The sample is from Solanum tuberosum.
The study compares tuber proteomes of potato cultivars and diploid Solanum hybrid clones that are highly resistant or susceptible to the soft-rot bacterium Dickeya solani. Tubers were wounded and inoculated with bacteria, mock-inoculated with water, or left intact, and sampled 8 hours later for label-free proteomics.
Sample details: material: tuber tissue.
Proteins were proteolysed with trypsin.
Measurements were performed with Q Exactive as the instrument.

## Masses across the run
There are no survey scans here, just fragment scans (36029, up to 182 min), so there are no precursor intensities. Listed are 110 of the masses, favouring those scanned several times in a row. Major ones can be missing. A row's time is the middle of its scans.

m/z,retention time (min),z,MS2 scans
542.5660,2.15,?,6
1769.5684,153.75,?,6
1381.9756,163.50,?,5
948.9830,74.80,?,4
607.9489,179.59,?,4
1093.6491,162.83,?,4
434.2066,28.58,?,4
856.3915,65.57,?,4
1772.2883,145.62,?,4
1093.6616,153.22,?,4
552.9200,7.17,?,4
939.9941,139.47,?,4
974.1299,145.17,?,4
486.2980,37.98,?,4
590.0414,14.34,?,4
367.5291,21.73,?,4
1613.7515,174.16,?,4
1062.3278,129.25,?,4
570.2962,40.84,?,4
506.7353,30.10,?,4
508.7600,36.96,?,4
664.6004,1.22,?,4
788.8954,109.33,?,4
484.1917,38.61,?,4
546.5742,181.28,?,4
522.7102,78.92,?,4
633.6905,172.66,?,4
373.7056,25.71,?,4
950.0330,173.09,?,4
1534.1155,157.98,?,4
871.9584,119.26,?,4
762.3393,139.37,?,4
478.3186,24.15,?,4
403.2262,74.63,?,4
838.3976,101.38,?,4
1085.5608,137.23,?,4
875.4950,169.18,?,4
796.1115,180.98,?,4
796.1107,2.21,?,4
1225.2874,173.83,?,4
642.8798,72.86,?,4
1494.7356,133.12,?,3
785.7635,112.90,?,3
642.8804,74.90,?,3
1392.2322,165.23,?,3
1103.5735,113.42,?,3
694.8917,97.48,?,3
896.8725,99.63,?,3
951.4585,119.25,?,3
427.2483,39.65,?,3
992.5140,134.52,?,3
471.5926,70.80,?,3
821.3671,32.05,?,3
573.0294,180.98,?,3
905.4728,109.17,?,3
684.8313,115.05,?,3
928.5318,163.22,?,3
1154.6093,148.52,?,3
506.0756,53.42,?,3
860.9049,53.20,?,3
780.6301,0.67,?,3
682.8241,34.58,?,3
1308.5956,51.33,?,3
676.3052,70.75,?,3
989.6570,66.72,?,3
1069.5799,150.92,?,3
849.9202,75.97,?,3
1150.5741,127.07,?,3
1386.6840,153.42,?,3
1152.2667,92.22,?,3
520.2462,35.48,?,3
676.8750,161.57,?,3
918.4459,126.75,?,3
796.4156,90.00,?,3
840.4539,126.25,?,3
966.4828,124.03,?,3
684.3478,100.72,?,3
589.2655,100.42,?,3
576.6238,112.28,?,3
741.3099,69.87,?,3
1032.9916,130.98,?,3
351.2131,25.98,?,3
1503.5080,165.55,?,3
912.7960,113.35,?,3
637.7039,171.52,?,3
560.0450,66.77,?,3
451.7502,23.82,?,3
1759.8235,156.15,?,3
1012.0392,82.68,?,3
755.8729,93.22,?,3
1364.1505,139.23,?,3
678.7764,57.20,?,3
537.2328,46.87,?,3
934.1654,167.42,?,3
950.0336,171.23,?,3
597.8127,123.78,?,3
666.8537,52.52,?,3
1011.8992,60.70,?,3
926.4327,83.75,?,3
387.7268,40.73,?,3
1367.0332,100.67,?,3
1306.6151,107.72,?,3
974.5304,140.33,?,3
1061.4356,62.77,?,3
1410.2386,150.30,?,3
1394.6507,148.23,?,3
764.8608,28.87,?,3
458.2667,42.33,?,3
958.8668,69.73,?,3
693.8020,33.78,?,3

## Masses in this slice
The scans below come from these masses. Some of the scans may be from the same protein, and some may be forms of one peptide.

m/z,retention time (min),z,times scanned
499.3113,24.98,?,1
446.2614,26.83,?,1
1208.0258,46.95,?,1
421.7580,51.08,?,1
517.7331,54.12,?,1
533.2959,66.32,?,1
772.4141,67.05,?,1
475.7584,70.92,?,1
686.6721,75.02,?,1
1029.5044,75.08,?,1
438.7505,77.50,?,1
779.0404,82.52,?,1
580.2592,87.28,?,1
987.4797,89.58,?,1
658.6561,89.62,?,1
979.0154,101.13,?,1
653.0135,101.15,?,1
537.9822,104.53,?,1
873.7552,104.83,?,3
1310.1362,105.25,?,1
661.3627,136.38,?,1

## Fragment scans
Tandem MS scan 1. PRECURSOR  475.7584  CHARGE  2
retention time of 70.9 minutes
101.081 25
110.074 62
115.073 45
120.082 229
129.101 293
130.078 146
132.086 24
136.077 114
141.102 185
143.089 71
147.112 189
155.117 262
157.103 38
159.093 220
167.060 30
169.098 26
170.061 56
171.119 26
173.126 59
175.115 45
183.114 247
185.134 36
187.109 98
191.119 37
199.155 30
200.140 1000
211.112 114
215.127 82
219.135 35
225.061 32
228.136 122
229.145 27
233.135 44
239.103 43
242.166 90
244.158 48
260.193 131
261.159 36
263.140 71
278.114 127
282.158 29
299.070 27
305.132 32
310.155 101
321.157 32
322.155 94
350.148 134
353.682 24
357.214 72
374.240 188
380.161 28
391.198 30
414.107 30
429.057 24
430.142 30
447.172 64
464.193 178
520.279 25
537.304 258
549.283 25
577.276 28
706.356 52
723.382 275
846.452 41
ID: NIWYNLK
Confidence: likely, 80%
Other candidates: something else (long shot, 20%)
Source protein: GRAM domain-containing protein (KY290_034673, A0ABQ7U467), if the peptide is right
Peak annotations: y1 +K 147.112, y2 +L 260.193, y3 +N 374.240, y4 +Y 537.304, y5 +W 723.382, b2 +NI 228.136, b4 +WY 577.276, y1-H2O 129.101, y3-NH3 357.214, y4-NH3 520.279, y5-NH3 706.356, y5-NH3^2 353.682, b2-NH3 211.112, a2 200.140, a4 549.283, YN internal 278.114, WY-CO internal 322.155, WY internal 350.148, YNL internal 391.198, WYN internal 464.193, immonium Y 136.077, immonium W 159.093

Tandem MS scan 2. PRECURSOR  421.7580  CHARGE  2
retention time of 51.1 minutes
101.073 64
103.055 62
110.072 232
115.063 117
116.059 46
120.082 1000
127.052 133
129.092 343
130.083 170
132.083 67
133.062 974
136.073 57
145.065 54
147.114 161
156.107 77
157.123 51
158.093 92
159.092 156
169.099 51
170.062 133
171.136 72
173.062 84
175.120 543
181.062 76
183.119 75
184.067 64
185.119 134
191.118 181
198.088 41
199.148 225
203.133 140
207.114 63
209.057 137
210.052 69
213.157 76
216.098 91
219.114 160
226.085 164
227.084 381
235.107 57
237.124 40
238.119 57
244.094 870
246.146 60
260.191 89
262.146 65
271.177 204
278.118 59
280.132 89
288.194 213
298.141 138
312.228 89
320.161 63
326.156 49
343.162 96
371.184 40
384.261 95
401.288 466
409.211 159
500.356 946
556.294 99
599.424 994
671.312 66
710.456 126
ID: DQVVLIR
Confidence: very likely, 85%
Other candidates: something else (long shot, 15%)
Source protein: aspartate--tRNA ligase (KY290_025870, A0ABQ7UUU1)
Peak annotations: y1 +R 175.120, y3 +LI 401.288, y4 +V 500.356, y5 +V 599.424, b2 +DQ 244.094, b3 +V 343.162, y1-NH3 158.093, y2-NH3 271.177, y3-NH3 384.261, y6-NH3 710.456, b2-H2O 226.085, a2 216.098, VVL internal 312.228, immonium Q 101.073

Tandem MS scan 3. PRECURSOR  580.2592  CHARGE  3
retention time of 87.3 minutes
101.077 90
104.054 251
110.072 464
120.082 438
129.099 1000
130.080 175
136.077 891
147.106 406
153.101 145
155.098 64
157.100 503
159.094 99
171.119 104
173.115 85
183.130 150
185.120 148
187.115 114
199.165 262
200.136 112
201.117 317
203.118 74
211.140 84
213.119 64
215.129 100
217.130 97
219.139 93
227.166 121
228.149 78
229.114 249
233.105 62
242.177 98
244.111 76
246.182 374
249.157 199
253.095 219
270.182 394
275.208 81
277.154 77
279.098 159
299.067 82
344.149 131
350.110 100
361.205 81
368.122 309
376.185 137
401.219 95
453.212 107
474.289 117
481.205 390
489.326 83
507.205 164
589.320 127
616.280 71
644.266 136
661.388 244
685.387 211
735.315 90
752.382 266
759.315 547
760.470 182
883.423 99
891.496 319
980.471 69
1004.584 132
ID: HDDLYDPMYDLDVK
Confidence: near certain, 99%
Other candidates: n/a
Source protein: Cytochrome b-c1 complex subunit 7 (P48502)
Peak annotations: y2 +VK 246.182, y3 +D 361.205, y4 +L 474.289, y5 +D 589.320, y6 +Y 752.382, y7 +M 883.423, y8 +P 980.471, b2 +HD 253.095, b3 +D 368.122, b4 +L 481.205, b5 +Y 644.266, b3-H2O 350.110, a4 453.212, DDLY internal 507.205, immonium M 104.054, immonium H 110.072, immonium Y 136.077

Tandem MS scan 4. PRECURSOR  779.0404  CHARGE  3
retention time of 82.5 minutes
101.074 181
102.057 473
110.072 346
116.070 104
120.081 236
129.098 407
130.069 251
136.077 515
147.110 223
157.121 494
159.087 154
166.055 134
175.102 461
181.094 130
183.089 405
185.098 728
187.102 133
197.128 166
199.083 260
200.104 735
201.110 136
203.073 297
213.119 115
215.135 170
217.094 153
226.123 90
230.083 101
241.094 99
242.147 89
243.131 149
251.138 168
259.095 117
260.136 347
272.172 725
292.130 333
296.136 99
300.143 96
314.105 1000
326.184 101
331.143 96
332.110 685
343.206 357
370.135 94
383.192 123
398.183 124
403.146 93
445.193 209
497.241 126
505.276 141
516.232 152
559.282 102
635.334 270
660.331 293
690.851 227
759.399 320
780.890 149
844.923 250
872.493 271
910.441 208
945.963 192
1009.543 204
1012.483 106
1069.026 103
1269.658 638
ID: DSEIAMGAYQPYHLVTSEPAR
Confidence: near certain, 99%
Other candidates: n/a
Source protein: Phospholipase D (KY290_030492, A0ABQ7UNR5)
Peak annotations: y3 +PAR 343.206, y5 +SE 559.282, y6 +T 660.331, y7 +V 759.399, y8 +L 872.493, y9 +H 1009.543, y9^2 505.276, y11 +PY 1269.658, y11^2 635.334, y13^2 +YQ 780.890, y15^2 +GA 844.923, y16^2 +M 910.441, y17^2 +A 945.963, b3 +DSE 332.110, b4 +I 445.193, b5 +A 516.232, y3-NH3 326.184, y12-NH3^2 690.851, GAY internal 292.130, AMGA internal 331.143, PYH internal 398.183, immonium E 102.057, immonium H 110.072, immonium Y 136.077

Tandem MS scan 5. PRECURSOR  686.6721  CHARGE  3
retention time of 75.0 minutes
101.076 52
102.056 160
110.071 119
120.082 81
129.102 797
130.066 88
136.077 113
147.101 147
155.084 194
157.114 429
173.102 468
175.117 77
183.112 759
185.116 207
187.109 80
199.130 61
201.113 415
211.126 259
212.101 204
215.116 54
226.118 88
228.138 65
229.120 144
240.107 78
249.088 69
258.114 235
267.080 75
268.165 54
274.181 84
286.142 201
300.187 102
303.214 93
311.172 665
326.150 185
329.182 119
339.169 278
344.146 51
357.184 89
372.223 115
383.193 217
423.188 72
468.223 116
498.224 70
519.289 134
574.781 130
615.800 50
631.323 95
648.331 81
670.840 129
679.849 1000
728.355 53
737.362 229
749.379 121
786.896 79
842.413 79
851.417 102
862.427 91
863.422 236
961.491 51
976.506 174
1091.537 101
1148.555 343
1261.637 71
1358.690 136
ID: EAGVEVDPLGDLNTESERK
Confidence: near certain, 99%
Other candidates: n/a
Source protein: aspartate--tRNA ligase (KY290_025870, A0ABQ7UUU1)
Peak annotations: y2 +RK 303.214, y4 +SE 519.289, y5 +E 648.331, y6 +T 749.379, y7 +N 863.422, y8 +L 976.506, y9 +D 1091.537, y10 +G 1148.555, y10^2 574.781, y11 +L 1261.637, y11^2 631.323, y12 +P 1358.690, y12^2 679.849, y13^2 +D 737.362, y14^2 +V 786.896, y15^2 +E 851.417, y1-H2O 129.102, y12-H2O^2 670.840, y13-H2O^2 728.355, y15-H2O^2 842.413, b4-H2O 339.169, a1 102.056, PLG internal 268.165, GVE internal 286.142, LNT-H2O internal 311.172, LNT internal 329.182, EVD internal 344.146, DPLG internal 383.193

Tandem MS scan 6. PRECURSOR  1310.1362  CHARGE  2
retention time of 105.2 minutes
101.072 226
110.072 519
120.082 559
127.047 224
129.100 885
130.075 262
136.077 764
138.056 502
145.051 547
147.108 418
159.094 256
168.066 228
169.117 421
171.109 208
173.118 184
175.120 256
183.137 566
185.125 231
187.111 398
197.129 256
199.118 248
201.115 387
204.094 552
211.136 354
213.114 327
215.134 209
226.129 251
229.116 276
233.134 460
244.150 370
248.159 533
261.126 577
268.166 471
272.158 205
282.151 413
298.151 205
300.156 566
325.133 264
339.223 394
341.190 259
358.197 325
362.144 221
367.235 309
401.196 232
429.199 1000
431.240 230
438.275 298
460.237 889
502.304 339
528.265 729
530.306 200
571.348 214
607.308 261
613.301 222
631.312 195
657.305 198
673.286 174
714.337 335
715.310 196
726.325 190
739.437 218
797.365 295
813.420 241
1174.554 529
ID: YPIGVASEGDITELPGHEFFPDTK
Confidence: very likely, 90%
Other candidates: n/a
Source protein: Phospholipase D (KY290_030492, A0ABQ7UNR5)
Peak annotations: y2 +TK 248.159, y4 +PD 460.237, y5 +F 607.308, y10 1174.554, b2 +YP 261.126, b5 +IGV 530.306, a5 502.304, PIG internal 268.166, PIGV internal 367.235, immonium H 110.072, immonium F 120.082, immonium Y 136.077

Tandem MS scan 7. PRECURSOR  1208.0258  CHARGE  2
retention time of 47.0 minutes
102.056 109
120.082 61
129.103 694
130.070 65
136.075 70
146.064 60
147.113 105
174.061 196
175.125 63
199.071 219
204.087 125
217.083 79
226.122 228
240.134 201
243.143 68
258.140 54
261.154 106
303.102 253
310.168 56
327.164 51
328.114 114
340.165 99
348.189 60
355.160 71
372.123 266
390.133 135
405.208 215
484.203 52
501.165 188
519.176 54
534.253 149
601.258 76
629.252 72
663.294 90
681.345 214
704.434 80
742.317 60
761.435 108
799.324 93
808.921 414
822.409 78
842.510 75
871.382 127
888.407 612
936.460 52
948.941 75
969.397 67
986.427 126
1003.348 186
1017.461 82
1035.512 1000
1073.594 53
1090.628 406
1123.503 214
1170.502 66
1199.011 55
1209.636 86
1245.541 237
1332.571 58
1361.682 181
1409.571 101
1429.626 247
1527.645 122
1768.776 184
ID: (+42.01)-MESEKPQNPSPMEPQEEGSNK
Confidence: near certain, 99%
Other candidates: n/a
Source protein: aspartate--tRNA ligase (KY290_025870, A0ABQ7UUU1)
Peak annotations: y1 +K 147.113, y2 +N 261.154, y3 +S 348.189, y4 +G 405.208, y5 +E 534.253, y6 +E 663.294, y8 +PQ 888.407, y11 +PME 1245.541, y12 +S 1332.571, y13 +P 1429.626, y16 +PQN 1768.776, y17^2 +K 948.941, b1 +(+42.01)-M 174.061, b2 +E 303.102, b3 +S 390.133, b4 +E 519.176, b8 986.427, b10 +PS 1170.502, b13 +PME 1527.645, y1-H2O 129.103, y2-H2O 243.143, y8-NH3 871.382, b3-H2O 372.123, b4-H2O 501.165, b8-NH3 969.397, a1 146.064, parent-H2O^2 1199.011, ES-H2O internal 199.071, ES internal 217.083, EPQ internal 355.160, EPQE internal 484.203, immonium E 102.056

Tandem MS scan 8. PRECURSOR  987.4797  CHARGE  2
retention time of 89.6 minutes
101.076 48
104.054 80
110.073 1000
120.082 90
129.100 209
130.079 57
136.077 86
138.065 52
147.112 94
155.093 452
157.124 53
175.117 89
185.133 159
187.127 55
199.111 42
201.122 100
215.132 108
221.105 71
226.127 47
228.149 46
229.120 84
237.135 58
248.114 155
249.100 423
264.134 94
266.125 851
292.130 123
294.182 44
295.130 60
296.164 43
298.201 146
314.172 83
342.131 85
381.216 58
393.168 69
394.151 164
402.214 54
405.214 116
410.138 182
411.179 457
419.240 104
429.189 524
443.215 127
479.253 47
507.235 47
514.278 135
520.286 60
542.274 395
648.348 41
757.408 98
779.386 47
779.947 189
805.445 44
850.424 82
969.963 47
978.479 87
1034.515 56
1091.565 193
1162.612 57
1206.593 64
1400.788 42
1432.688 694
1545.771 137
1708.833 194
ID: HQYLPEDLQAMQTPFR
Confidence: near certain, 99%
Other candidates: n/a
Source protein: Cytochrome b-c1 complex subunit 7 (P48502)
Peak annotations: y1 +R 175.117, y3 +PF 419.240, y4 +T 520.286, y5 +Q 648.348, y6 +M 779.386, y7 +A 850.424, y8 +Q 978.479, y9 +L 1091.565, y10 +D 1206.593, y12 +PE 1432.688, y13 +L 1545.771, y14 +Y 1708.833, b2 +HQ 266.125, b3 +Y 429.189, b4 +L 542.274, y3-NH3 402.214, b2-H2O 248.114, b2-NH3 249.100, b3-H2O 411.179, a4 514.278, DL-CO internal 201.122, DL internal 229.120, QY-CO internal 264.134, QY internal 292.130, PED internal 342.131, QYL internal 405.214, immonium M 104.054, immonium H 110.073, immonium F 120.082, immonium Y 136.077

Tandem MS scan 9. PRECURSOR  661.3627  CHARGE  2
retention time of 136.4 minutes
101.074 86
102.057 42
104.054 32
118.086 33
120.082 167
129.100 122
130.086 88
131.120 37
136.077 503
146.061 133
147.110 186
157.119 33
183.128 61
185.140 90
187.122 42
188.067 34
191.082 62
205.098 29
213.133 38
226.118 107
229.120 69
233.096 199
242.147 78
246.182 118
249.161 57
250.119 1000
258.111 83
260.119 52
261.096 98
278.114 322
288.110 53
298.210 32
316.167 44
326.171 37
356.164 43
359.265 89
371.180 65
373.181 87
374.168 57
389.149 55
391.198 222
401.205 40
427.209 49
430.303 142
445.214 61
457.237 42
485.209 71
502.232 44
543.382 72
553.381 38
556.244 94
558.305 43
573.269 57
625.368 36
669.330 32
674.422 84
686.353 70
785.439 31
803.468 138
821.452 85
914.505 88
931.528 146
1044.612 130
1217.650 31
ID: NYLQEMLALVK
Confidence: near certain, 99%
Other candidates: n/a
Source protein: Cytochrome b-c1 complex subunit 7 (P48502)
Peak annotations: y1 +K 147.110, y2 +V 246.182, y3 +L 359.265, y4 +A 430.303, y5 +L 543.382, y6 +M 674.422, y7 +E 803.468, y8 +Q 931.528, y9 +L 1044.612, b2 +NY 278.114, b3 +L 391.198, y1-NH3 130.086, y8-NH3 914.505, b3-NH3 374.168, b4-NH3 502.232, a2 250.119, QE internal 258.111, LAL internal 298.210, MLA internal 316.167, QEM internal 389.149, EMLA internal 445.214, immonium M 104.054, immonium Y 136.077

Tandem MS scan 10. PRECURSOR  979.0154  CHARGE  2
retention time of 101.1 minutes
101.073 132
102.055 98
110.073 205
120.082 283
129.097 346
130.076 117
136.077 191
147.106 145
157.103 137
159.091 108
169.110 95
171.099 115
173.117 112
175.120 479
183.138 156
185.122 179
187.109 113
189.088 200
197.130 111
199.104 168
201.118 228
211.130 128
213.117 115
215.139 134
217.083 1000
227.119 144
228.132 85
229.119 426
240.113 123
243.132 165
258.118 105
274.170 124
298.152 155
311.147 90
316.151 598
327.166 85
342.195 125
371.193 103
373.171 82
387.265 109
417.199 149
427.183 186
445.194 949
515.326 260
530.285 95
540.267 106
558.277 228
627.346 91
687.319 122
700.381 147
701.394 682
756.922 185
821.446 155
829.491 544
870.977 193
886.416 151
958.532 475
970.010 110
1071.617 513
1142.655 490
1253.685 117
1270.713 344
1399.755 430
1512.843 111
ID: SEVEIEQALEKGEQLVR
Confidence: near certain, 99%
Other candidates: n/a
Source protein: aspartate--tRNA ligase (KY290_025870, A0ABQ7UUU1)
Peak annotations: y1 +R 175.120, y4 +QLV 515.326, y6 +GE 701.394, y7 +K 829.491, y8 +E 958.532, y9 +L 1071.617, y10 +A 1142.655, y11 +Q 1270.713, y12 +E 1399.755, y12^2 700.381, y13 +I 1512.843, y13^2 756.922, y14^2 +E 821.446, y15^2 +V 870.977, b2 +SE 217.083, b3 +V 316.151, b4 +E 445.194, b5 +I 558.277, b6 +E 687.319, b8 +QA 886.416, y5-NH3 627.346, y11-NH3 1253.685, b4-H2O 427.183, b5-H2O 540.267, a2 189.088, a4 417.199, a5 530.285, parent-H2O^2 970.010, EI-CO internal 215.139, EV internal 229.119, EI internal 243.132, IEQ internal 371.193, immonium E 102.055

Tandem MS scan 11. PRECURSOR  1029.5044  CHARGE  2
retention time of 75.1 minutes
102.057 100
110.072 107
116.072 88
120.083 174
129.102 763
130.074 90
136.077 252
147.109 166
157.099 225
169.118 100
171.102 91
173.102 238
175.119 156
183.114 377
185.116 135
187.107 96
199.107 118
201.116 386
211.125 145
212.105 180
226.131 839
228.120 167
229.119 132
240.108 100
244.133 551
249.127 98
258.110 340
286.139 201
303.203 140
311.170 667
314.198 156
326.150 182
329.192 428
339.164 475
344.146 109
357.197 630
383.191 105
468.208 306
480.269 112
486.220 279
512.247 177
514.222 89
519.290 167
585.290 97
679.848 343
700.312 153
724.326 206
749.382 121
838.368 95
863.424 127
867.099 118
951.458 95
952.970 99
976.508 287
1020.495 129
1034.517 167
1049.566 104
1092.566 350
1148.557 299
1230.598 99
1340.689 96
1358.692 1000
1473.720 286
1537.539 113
Same neutral mass as scan 5, in a different charge state and at about the same time. Recurring here: scan 5's y4, y6, y7, y8, y10, y12 and y12^2.
ID: EAGVEVDPLGDLNTESERK
Confidence: near certain, 99%
Other candidates: n/a
Source protein: aspartate--tRNA ligase (KY290_025870, A0ABQ7UUU1)
Peak annotations: y4 519.290, y6 +TE 749.382, y7 +N 863.424, y8 +L 976.508, y10 +GD 1148.557, y12 +PL 1358.692, y12^2 679.848, y13 +D 1473.720, b3 +EAG 258.110, b5 +VE 486.220, b6 +V 585.290, b7 +D 700.312, y1-H2O 129.102, y12-H2O 1340.689, b4-H2O 339.164, b5-H2O 468.208, a1 102.057, parent-H2O^2 1020.495, GVE internal 286.139, EVD internal 344.146, DPLG internal 383.191

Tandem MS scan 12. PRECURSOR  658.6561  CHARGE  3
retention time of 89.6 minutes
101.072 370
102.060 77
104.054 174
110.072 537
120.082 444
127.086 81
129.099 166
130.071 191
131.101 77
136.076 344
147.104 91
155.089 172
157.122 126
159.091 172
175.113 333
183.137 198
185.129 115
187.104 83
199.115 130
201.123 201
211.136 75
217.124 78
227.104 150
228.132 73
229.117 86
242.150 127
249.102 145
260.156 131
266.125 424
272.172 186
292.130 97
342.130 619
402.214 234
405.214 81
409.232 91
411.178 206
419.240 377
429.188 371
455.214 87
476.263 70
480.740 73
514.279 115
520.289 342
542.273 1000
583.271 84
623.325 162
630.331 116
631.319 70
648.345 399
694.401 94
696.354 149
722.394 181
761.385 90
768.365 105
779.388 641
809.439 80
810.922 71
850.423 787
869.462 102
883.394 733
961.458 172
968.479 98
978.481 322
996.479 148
The same neutral mass as scan 8, at another charge and at about the same time. Recurring here: scan 8's b3, b4, y3, y4, y5, y6, y7 and y8.
ID: HQYLPEDLQAMQTPFR
Confidence: near certain, 99%
Other candidates: n/a
Source protein: Cytochrome b-c1 complex subunit 7 (P48502)
Peak annotations: y3 +PFR 419.240, y4 +T 520.289, y5 +Q 648.345, y6 +M 779.388, y7 +A 850.423, y8 +Q 978.481, b2 +HQ 266.125, b3 +Y 429.188, b4 +L 542.273, b6 +PE 768.365, b7 +D 883.394, b8 +L 996.479, y3-NH3 402.214, y5-H2O 630.331, y5-NH3 631.319, y8-NH3 961.458, y8-H2O^2 480.740, b2-NH3 249.102, b3-H2O 411.178, a4 514.279, a8 968.479, DL-CO internal 201.123, PE internal 227.104, DL internal 229.117, LQ internal 242.150, QY internal 292.130, PED internal 342.130, QYL internal 405.214, LPED internal 455.214, PEDLQ internal 583.271, immonium Q 101.072, immonium M 104.054, immonium H 110.072, immonium F 120.082, immonium Y 136.076

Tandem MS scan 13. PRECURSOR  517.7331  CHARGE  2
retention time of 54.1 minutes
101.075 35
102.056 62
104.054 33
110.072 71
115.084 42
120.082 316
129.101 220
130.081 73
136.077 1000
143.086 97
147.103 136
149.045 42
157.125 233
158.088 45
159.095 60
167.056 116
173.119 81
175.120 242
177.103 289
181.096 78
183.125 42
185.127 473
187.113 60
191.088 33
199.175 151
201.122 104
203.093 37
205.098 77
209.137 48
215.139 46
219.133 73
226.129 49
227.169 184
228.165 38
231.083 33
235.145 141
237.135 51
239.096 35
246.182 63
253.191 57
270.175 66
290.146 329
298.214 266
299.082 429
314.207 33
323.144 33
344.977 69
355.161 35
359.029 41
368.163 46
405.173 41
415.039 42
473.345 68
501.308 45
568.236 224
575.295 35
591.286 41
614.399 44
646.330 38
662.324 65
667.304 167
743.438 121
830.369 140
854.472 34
ID: GFYVYDDR
Confidence: near certain, 99%
Other candidates: n/a
Source protein: 3-hydroxyacyl-CoA dehydrogenase (KY290_009666, A0ABQ7VXN5)
Peak annotations: y1 +R 175.120, y2 +D 290.146, y3 +D 405.173, y4 +Y 568.236, y5 +V 667.304, y6 +Y 830.369, b2 +GF 205.098, b3 +Y 368.163, a2 177.103, immonium F 120.082, immonium Y 136.077

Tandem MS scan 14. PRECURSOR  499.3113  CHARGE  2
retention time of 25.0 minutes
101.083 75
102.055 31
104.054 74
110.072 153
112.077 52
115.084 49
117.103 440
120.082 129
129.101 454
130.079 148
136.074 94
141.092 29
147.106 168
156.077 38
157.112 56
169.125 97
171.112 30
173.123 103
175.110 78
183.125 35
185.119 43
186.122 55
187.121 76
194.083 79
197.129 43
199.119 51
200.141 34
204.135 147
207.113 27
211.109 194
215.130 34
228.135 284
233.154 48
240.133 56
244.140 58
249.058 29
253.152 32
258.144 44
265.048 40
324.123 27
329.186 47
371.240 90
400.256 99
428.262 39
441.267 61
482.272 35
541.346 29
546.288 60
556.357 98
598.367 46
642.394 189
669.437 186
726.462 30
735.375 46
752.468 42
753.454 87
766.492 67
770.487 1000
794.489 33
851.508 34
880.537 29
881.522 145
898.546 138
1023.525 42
ID: VQTIRPVGK
Confidence: near certain, 99%
Other candidates: n/a
Source protein: aspartate--tRNA ligase (KY290_025870, A0ABQ7UUU1)
Peak annotations: y2 +GK 204.135, y4 +PV 400.256, y5 +R 556.357, y6 +I 669.437, y7 +T 770.487, y8 +Q 898.546, b2 +VQ 228.135, b3 +T 329.186, b5 +IR 598.367, b7 +PV 794.489, b8 +G 851.508, y1-H2O 129.101, y2-H2O 186.122, y7-NH3 753.454, y8-H2O 880.537, y8-NH3 881.522, y8-NH3^2 441.267, b2-NH3 211.109, a2 200.141, a7 766.492, PV internal 197.129, TIR internal 371.240

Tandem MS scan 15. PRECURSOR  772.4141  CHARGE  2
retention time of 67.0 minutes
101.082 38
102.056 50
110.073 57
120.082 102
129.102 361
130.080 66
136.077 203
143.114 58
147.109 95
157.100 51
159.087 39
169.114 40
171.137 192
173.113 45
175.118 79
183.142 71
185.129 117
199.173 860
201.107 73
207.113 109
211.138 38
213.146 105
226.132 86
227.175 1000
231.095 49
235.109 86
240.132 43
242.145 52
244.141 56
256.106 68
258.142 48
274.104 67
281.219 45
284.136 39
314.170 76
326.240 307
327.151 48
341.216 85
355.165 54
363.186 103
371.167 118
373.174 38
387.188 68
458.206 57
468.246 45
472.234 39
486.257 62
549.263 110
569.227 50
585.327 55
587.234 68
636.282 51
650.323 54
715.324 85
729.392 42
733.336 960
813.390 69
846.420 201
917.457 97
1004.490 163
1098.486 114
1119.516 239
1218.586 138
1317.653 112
ID: IIVVDSALPSGESEK
Confidence: near certain, 99%
Other candidates: n/a
Source protein: Phospholipase D (KY290_030492, A0ABQ7UNR5)
Peak annotations: y3 +SEK 363.186, y6 +SGE 636.282, y7 +P 733.336, y8 +L 846.420, y9 +A 917.457, y10 +S 1004.490, y11 +D 1119.516, y12 +V 1218.586, y13 +V 1317.653, b2 +II 227.175, b3 +V 326.240, y1-H2O 129.102, y2-H2O 258.142, y7-H2O 715.324, y13-H2O^2 650.323, AL internal 185.129, DSA internal 274.104, VVD internal 314.170, VDSA internal 373.174, DSAL internal 387.188, PSGESE internal 587.234, immonium E 102.056

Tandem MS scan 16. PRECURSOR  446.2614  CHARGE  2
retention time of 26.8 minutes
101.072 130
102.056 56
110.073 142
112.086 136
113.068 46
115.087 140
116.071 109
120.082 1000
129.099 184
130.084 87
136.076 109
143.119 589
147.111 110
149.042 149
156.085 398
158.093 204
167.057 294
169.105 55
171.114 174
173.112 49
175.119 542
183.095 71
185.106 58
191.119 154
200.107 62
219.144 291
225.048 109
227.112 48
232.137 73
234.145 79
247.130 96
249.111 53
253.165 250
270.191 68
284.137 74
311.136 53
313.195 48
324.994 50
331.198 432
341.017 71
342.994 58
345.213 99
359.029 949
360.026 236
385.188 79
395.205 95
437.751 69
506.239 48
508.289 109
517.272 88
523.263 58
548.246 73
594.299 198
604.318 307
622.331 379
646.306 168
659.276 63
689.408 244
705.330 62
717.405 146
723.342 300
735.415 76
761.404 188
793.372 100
ID: LRNYGLR
Confidence: very likely, 95%
Other candidates: n/a
Source protein: Cytochrome b-c1 complex subunit 7 (P48502)
Peak annotations: y1 +R 175.119, y4 +YGL 508.289, y5 +N 622.331, b2 +LR 270.191, b5 +NYG 604.318, b6 +L 717.405, y1-NH3 158.093, y6-NH3 761.404, b2-NH3 253.165, a6 689.408, parent-NH3^2 437.751, immonium R-NH3 112.086, immonium Y 136.076

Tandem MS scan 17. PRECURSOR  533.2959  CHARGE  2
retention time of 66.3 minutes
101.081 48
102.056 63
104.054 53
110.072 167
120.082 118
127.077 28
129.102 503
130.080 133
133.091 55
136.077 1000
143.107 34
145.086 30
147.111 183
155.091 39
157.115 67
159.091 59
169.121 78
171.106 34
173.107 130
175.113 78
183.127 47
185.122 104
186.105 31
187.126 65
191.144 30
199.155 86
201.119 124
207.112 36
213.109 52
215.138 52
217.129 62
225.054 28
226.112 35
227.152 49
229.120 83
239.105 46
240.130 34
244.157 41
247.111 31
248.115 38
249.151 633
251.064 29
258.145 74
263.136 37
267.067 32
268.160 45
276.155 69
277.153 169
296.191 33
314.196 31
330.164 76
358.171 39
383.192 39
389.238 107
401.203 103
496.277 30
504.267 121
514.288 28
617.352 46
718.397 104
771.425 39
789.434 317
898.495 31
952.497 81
ID: LYATIDLEK
Confidence: near certain, 99%
Other candidates: n/a
Source protein: Phospholipase D (KY290_030492, A0ABQ7UNR5)
Peak annotations: y1 +K 147.111, y2 +E 276.155, y3 +L 389.238, y4 +D 504.267, y5 +I 617.352, y6 +T 718.397, y7 +A 789.434, y8 +Y 952.497, b2 +LY 277.153, y1-H2O 129.102, y2-H2O 258.145, y7-H2O 771.425, TID internal 330.164, ATID internal 401.203, immonium E 102.056, immonium Y 136.077

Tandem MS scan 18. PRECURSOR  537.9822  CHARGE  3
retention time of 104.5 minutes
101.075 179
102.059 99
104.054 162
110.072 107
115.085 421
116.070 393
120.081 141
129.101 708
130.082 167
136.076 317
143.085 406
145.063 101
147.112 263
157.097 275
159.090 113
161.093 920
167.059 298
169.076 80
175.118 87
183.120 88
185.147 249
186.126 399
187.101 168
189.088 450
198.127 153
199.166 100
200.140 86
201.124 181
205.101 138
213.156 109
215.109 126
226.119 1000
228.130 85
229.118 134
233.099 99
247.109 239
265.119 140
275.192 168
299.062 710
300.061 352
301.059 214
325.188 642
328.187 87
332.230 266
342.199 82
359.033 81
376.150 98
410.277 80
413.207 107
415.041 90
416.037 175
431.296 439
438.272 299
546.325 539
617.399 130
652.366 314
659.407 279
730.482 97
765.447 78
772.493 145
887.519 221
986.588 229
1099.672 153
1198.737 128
ID: TSPQVIVDLLDVGKK
Confidence: near certain, 99%
Other candidates: n/a
Source protein: 3-hydroxyacyl-CoA dehydrogenase (KY290_009666, A0ABQ7VXN5)
Peak annotations: y1 +K 147.112, y3 +GK 332.230, y4 +V 431.296, y5 +D 546.325, y6 +L 659.407, y7 +L 772.493, y8 +D 887.519, y9 +V 986.588, y10 +I 1099.672, y11 +V 1198.737, b2 +TS 189.088, y1-H2O 129.101, a2 161.093, PQV internal 325.188, IVD internal 328.187, PQVI internal 438.272, PQVIVD internal 652.366

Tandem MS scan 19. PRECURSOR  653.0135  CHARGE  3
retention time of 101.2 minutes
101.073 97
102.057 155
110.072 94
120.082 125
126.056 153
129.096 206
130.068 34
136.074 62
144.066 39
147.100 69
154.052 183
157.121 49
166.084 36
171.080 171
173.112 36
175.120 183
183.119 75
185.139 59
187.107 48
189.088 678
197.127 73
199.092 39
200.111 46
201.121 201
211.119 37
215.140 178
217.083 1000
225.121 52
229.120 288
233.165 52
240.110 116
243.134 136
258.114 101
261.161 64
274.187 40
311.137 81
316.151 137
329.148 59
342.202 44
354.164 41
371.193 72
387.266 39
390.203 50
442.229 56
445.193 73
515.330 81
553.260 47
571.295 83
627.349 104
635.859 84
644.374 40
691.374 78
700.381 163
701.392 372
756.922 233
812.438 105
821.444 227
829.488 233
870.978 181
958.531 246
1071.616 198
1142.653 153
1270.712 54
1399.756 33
Same neutral mass as scan 10, at another charge and at about the same time. Recurring here: scan 10's y9, y10, y11, y12, y12^2, y13^2, y14^2 and y15^2.
ID: SEVEIEQALEKGEQLVR
Confidence: near certain, 99%
Other candidates: n/a
Source protein: aspartate--tRNA ligase (KY290_025870, A0ABQ7UUU1)
Peak annotations: y1 +R 175.120, y2 +V 274.187, y4 +QL 515.330, y5 +E 644.374, y6 +G 701.392, y7 +K 829.488, y8 +E 958.531, y9 +L 1071.616, y10 +A 1142.653, y11 +Q 1270.712, y11^2 635.859, y12 +E 1399.756, y12^2 700.381, y13^2 +I 756.922, y14^2 +E 821.444, y15^2 +V 870.978, b2 +SE 217.083, b3 +V 316.151, b4 +E 445.193, y5-NH3 627.349, y12-H2O^2 691.374, y14-H2O^2 812.438, a2 189.088, EI-CO internal 215.140, EV internal 229.120, EI internal 243.134, EQA-H2O internal 311.137, EQA internal 329.148, VEI internal 342.202, IEQ internal 371.193, IEQA internal 442.229

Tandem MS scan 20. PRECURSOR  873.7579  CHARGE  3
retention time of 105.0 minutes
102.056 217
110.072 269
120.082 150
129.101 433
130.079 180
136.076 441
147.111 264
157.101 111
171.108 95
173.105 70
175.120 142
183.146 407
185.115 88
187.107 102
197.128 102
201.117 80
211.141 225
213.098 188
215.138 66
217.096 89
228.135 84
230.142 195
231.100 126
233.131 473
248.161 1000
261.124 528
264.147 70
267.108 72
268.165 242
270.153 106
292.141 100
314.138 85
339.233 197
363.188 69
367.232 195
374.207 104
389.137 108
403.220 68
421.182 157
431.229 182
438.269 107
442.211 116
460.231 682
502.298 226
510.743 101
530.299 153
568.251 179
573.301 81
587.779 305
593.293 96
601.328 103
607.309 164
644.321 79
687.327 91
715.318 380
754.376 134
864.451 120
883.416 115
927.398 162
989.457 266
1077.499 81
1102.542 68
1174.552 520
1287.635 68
The same neutral mass as scan 6, in a different charge state and at about the same time. Shared peaks include scan 6's b2, b5, y2, y5 and y10.
ID: YPIGVASEGDITELPGHEFFPDTK
Confidence: near certain, 99%
Other candidates: n/a
Source protein: Phospholipase D (KY290_030492, A0ABQ7UNR5)
Peak annotations: y1 +K 147.111, y2 +T 248.161, y3 +D 363.188, y5 +FP 607.309, y6 +F 754.376, y7 +E 883.416, y7^2 442.211, y8^2 +H 510.743, y9 +G 1077.499, y10 +P 1174.552, y10^2 587.779, y11 +L 1287.635, y11^2 644.321, b2 +YP 261.124, b3 +I 374.207, b4 +G 431.229, b5 +V 530.299, b6 +A 601.328, b10 989.457, b11 +I 1102.542, y1-H2O 129.101, a2 233.131, IT-H2O internal 197.128, IT internal 215.138, GVA internal 228.135, HE internal 267.108, PIG internal 268.165, PGH internal 292.141, PIGV internal 367.232, PGHE internal 421.182, PIGVA internal 438.269, PGHEF internal 568.251, PGHEFF internal 715.318, immonium E 102.056, immonium H 110.072, immonium F 120.082, immonium Y 136.076

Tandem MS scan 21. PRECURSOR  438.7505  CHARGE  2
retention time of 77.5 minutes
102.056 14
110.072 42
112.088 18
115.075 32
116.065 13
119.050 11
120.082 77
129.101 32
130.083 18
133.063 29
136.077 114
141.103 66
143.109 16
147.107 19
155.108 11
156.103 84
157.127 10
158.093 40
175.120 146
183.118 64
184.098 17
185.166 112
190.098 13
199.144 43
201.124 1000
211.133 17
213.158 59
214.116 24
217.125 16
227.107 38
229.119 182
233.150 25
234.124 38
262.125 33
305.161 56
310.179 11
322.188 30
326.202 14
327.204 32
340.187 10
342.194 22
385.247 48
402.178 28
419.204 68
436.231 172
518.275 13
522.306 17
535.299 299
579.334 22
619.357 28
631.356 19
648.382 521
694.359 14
ID: DILVNFR
Confidence: near certain, 98%
Other candidates: n/a
Source protein: Phospholipase D (KY290_030492, A0ABQ7UNR5)
Peak annotations: y1 +R 175.120, y2 +F 322.188, y3 +N 436.231, y4 +V 535.299, y5 +L 648.382, b2 +DI 229.119, y1-NH3 158.093, y2-NH3 305.161, y3-NH3 419.204, y4-NH3 518.275, y5-NH3 631.356, a2 201.124, LV-CO internal 185.166, LV internal 213.158, LVN internal 327.204, immonium R-NH3 112.088, immonium F 120.082

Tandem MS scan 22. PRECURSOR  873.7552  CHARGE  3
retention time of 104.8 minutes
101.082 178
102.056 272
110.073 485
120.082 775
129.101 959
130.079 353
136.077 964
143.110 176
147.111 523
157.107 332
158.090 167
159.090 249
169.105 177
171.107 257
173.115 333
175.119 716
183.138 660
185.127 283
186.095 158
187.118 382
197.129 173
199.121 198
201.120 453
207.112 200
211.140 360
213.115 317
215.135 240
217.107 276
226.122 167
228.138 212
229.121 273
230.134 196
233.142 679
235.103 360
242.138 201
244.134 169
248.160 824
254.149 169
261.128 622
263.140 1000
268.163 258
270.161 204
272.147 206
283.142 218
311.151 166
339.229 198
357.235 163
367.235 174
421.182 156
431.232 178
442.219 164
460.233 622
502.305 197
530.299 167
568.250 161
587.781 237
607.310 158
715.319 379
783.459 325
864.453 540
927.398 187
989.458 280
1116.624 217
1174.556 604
Same precursor as scan 20 and at about the same time. Shared peaks include scan 20's b5, b10, y1, y2, y5, y7^2, y10 and y10^2.
ID: YPIGVASEGDITELPGHEFFPDTK
Confidence: very likely, 90%
Other candidates: n/a
Source protein: Phospholipase D (KY290_030492, A0ABQ7UNR5)
Peak annotations: y1 +K 147.111, y2 +T 248.160, y4 +PD 460.233, y5 +F 607.310, y7^2 +EF 442.219, y10 +PGH 1174.556, y10^2 587.781, b2 +YP 261.128, b4 +IG 431.232, b5 +V 530.299, b10 989.458, y1-H2O 129.101, a5 502.305, PIGV internal 367.235, PGHE internal 421.182, PGHEF internal 568.250, PGHEFF internal 715.319, immonium E 102.056, immonium H 110.073, immonium F 120.082, immonium Y 136.077

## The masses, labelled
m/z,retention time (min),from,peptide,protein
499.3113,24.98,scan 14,VQTIRPVGK,aspartate--tRNA ligase (A0ABQ7UUU1)
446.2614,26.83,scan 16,LRNYGLR,Cytochrome b-c1 complex subunit 7 (P48502)
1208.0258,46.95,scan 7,(+42.01)-MESEKPQNPSPMEPQEEGSNK,aspartate--tRNA ligase (A0ABQ7UUU1)
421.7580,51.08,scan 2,DQVVLIR,aspartate--tRNA ligase (A0ABQ7UUU1)
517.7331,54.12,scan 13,GFYVYDDR,3-hydroxyacyl-CoA dehydrogenase (A0ABQ7VXN5)
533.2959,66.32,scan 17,LYATIDLEK,Phospholipase D (A0ABQ7UNR5)
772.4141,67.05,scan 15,IIVVDSALPSGESEK,Phospholipase D (A0ABQ7UNR5)
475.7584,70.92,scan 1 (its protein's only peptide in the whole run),NIWYNLK (uncertain),"GRAM domain-containing protein (A0ABQ7U467), if the peptide is right (rests on one peptide)"
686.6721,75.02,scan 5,EAGVEVDPLGDLNTESERK,aspartate--tRNA ligase (A0ABQ7UUU1)
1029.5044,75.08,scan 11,EAGVEVDPLGDLNTESERK,aspartate--tRNA ligase (A0ABQ7UUU1)
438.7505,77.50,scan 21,DILVNFR,Phospholipase D (A0ABQ7UNR5)
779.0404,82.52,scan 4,DSEIAMGAYQPYHLVTSEPAR,Phospholipase D (A0ABQ7UNR5)
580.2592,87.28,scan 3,HDDLYDPMYDLDVK,Cytochrome b-c1 complex subunit 7 (P48502)
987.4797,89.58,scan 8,HQYLPEDLQAMQTPFR,Cytochrome b-c1 complex subunit 7 (P48502)
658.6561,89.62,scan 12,HQYLPEDLQAMQTPFR,Cytochrome b-c1 complex subunit 7 (P48502)
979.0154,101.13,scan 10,SEVEIEQALEKGEQLVR,aspartate--tRNA ligase (A0ABQ7UUU1)
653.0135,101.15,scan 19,SEVEIEQALEKGEQLVR,aspartate--tRNA ligase (A0ABQ7UUU1)
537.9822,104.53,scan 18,TSPQVIVDLLDVGKK,3-hydroxyacyl-CoA dehydrogenase (A0ABQ7VXN5)
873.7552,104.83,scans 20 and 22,YPIGVASEGDITELPGHEFFPDTK,Phospholipase D (A0ABQ7UNR5)
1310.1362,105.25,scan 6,YPIGVASEGDITELPGHEFFPDTK,Phospholipase D (A0ABQ7UNR5)
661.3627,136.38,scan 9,NYLQEMLALVK,Cytochrome b-c1 complex subunit 7 (P48502)

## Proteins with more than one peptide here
- Scans 2, 5, 7, 10, 11, 14 and 19: 5 peptides of aspartate--tRNA ligase (KY290_025870, A0ABQ7UUU1). These scans cover residues 1-21, 93-99, 102-110, 200-216 and 400-418 of its 544 residues.
- Scans 3, 8, 9, 12 and 16: 4 peptides of Cytochrome b-c1 complex subunit 7 (P48502). These scans cover residues 29-49 and 77-103 of its 123 residues.
- Scans 4, 6, 15, 17, 20, 21 and 22: 5 peptides of Phospholipase D (KY290_030492, A0ABQ7UNR5). These scans cover residues 50-58, 335-349, 434-440, 688-708 and 769-792 of its 809 residues.
- Scans 13 and 18: 2 peptides of 3-hydroxyacyl-CoA dehydrogenase (KY290_009666, A0ABQ7VXN5). These scans cover residues 470-484 and 586-593 of its 756 residues.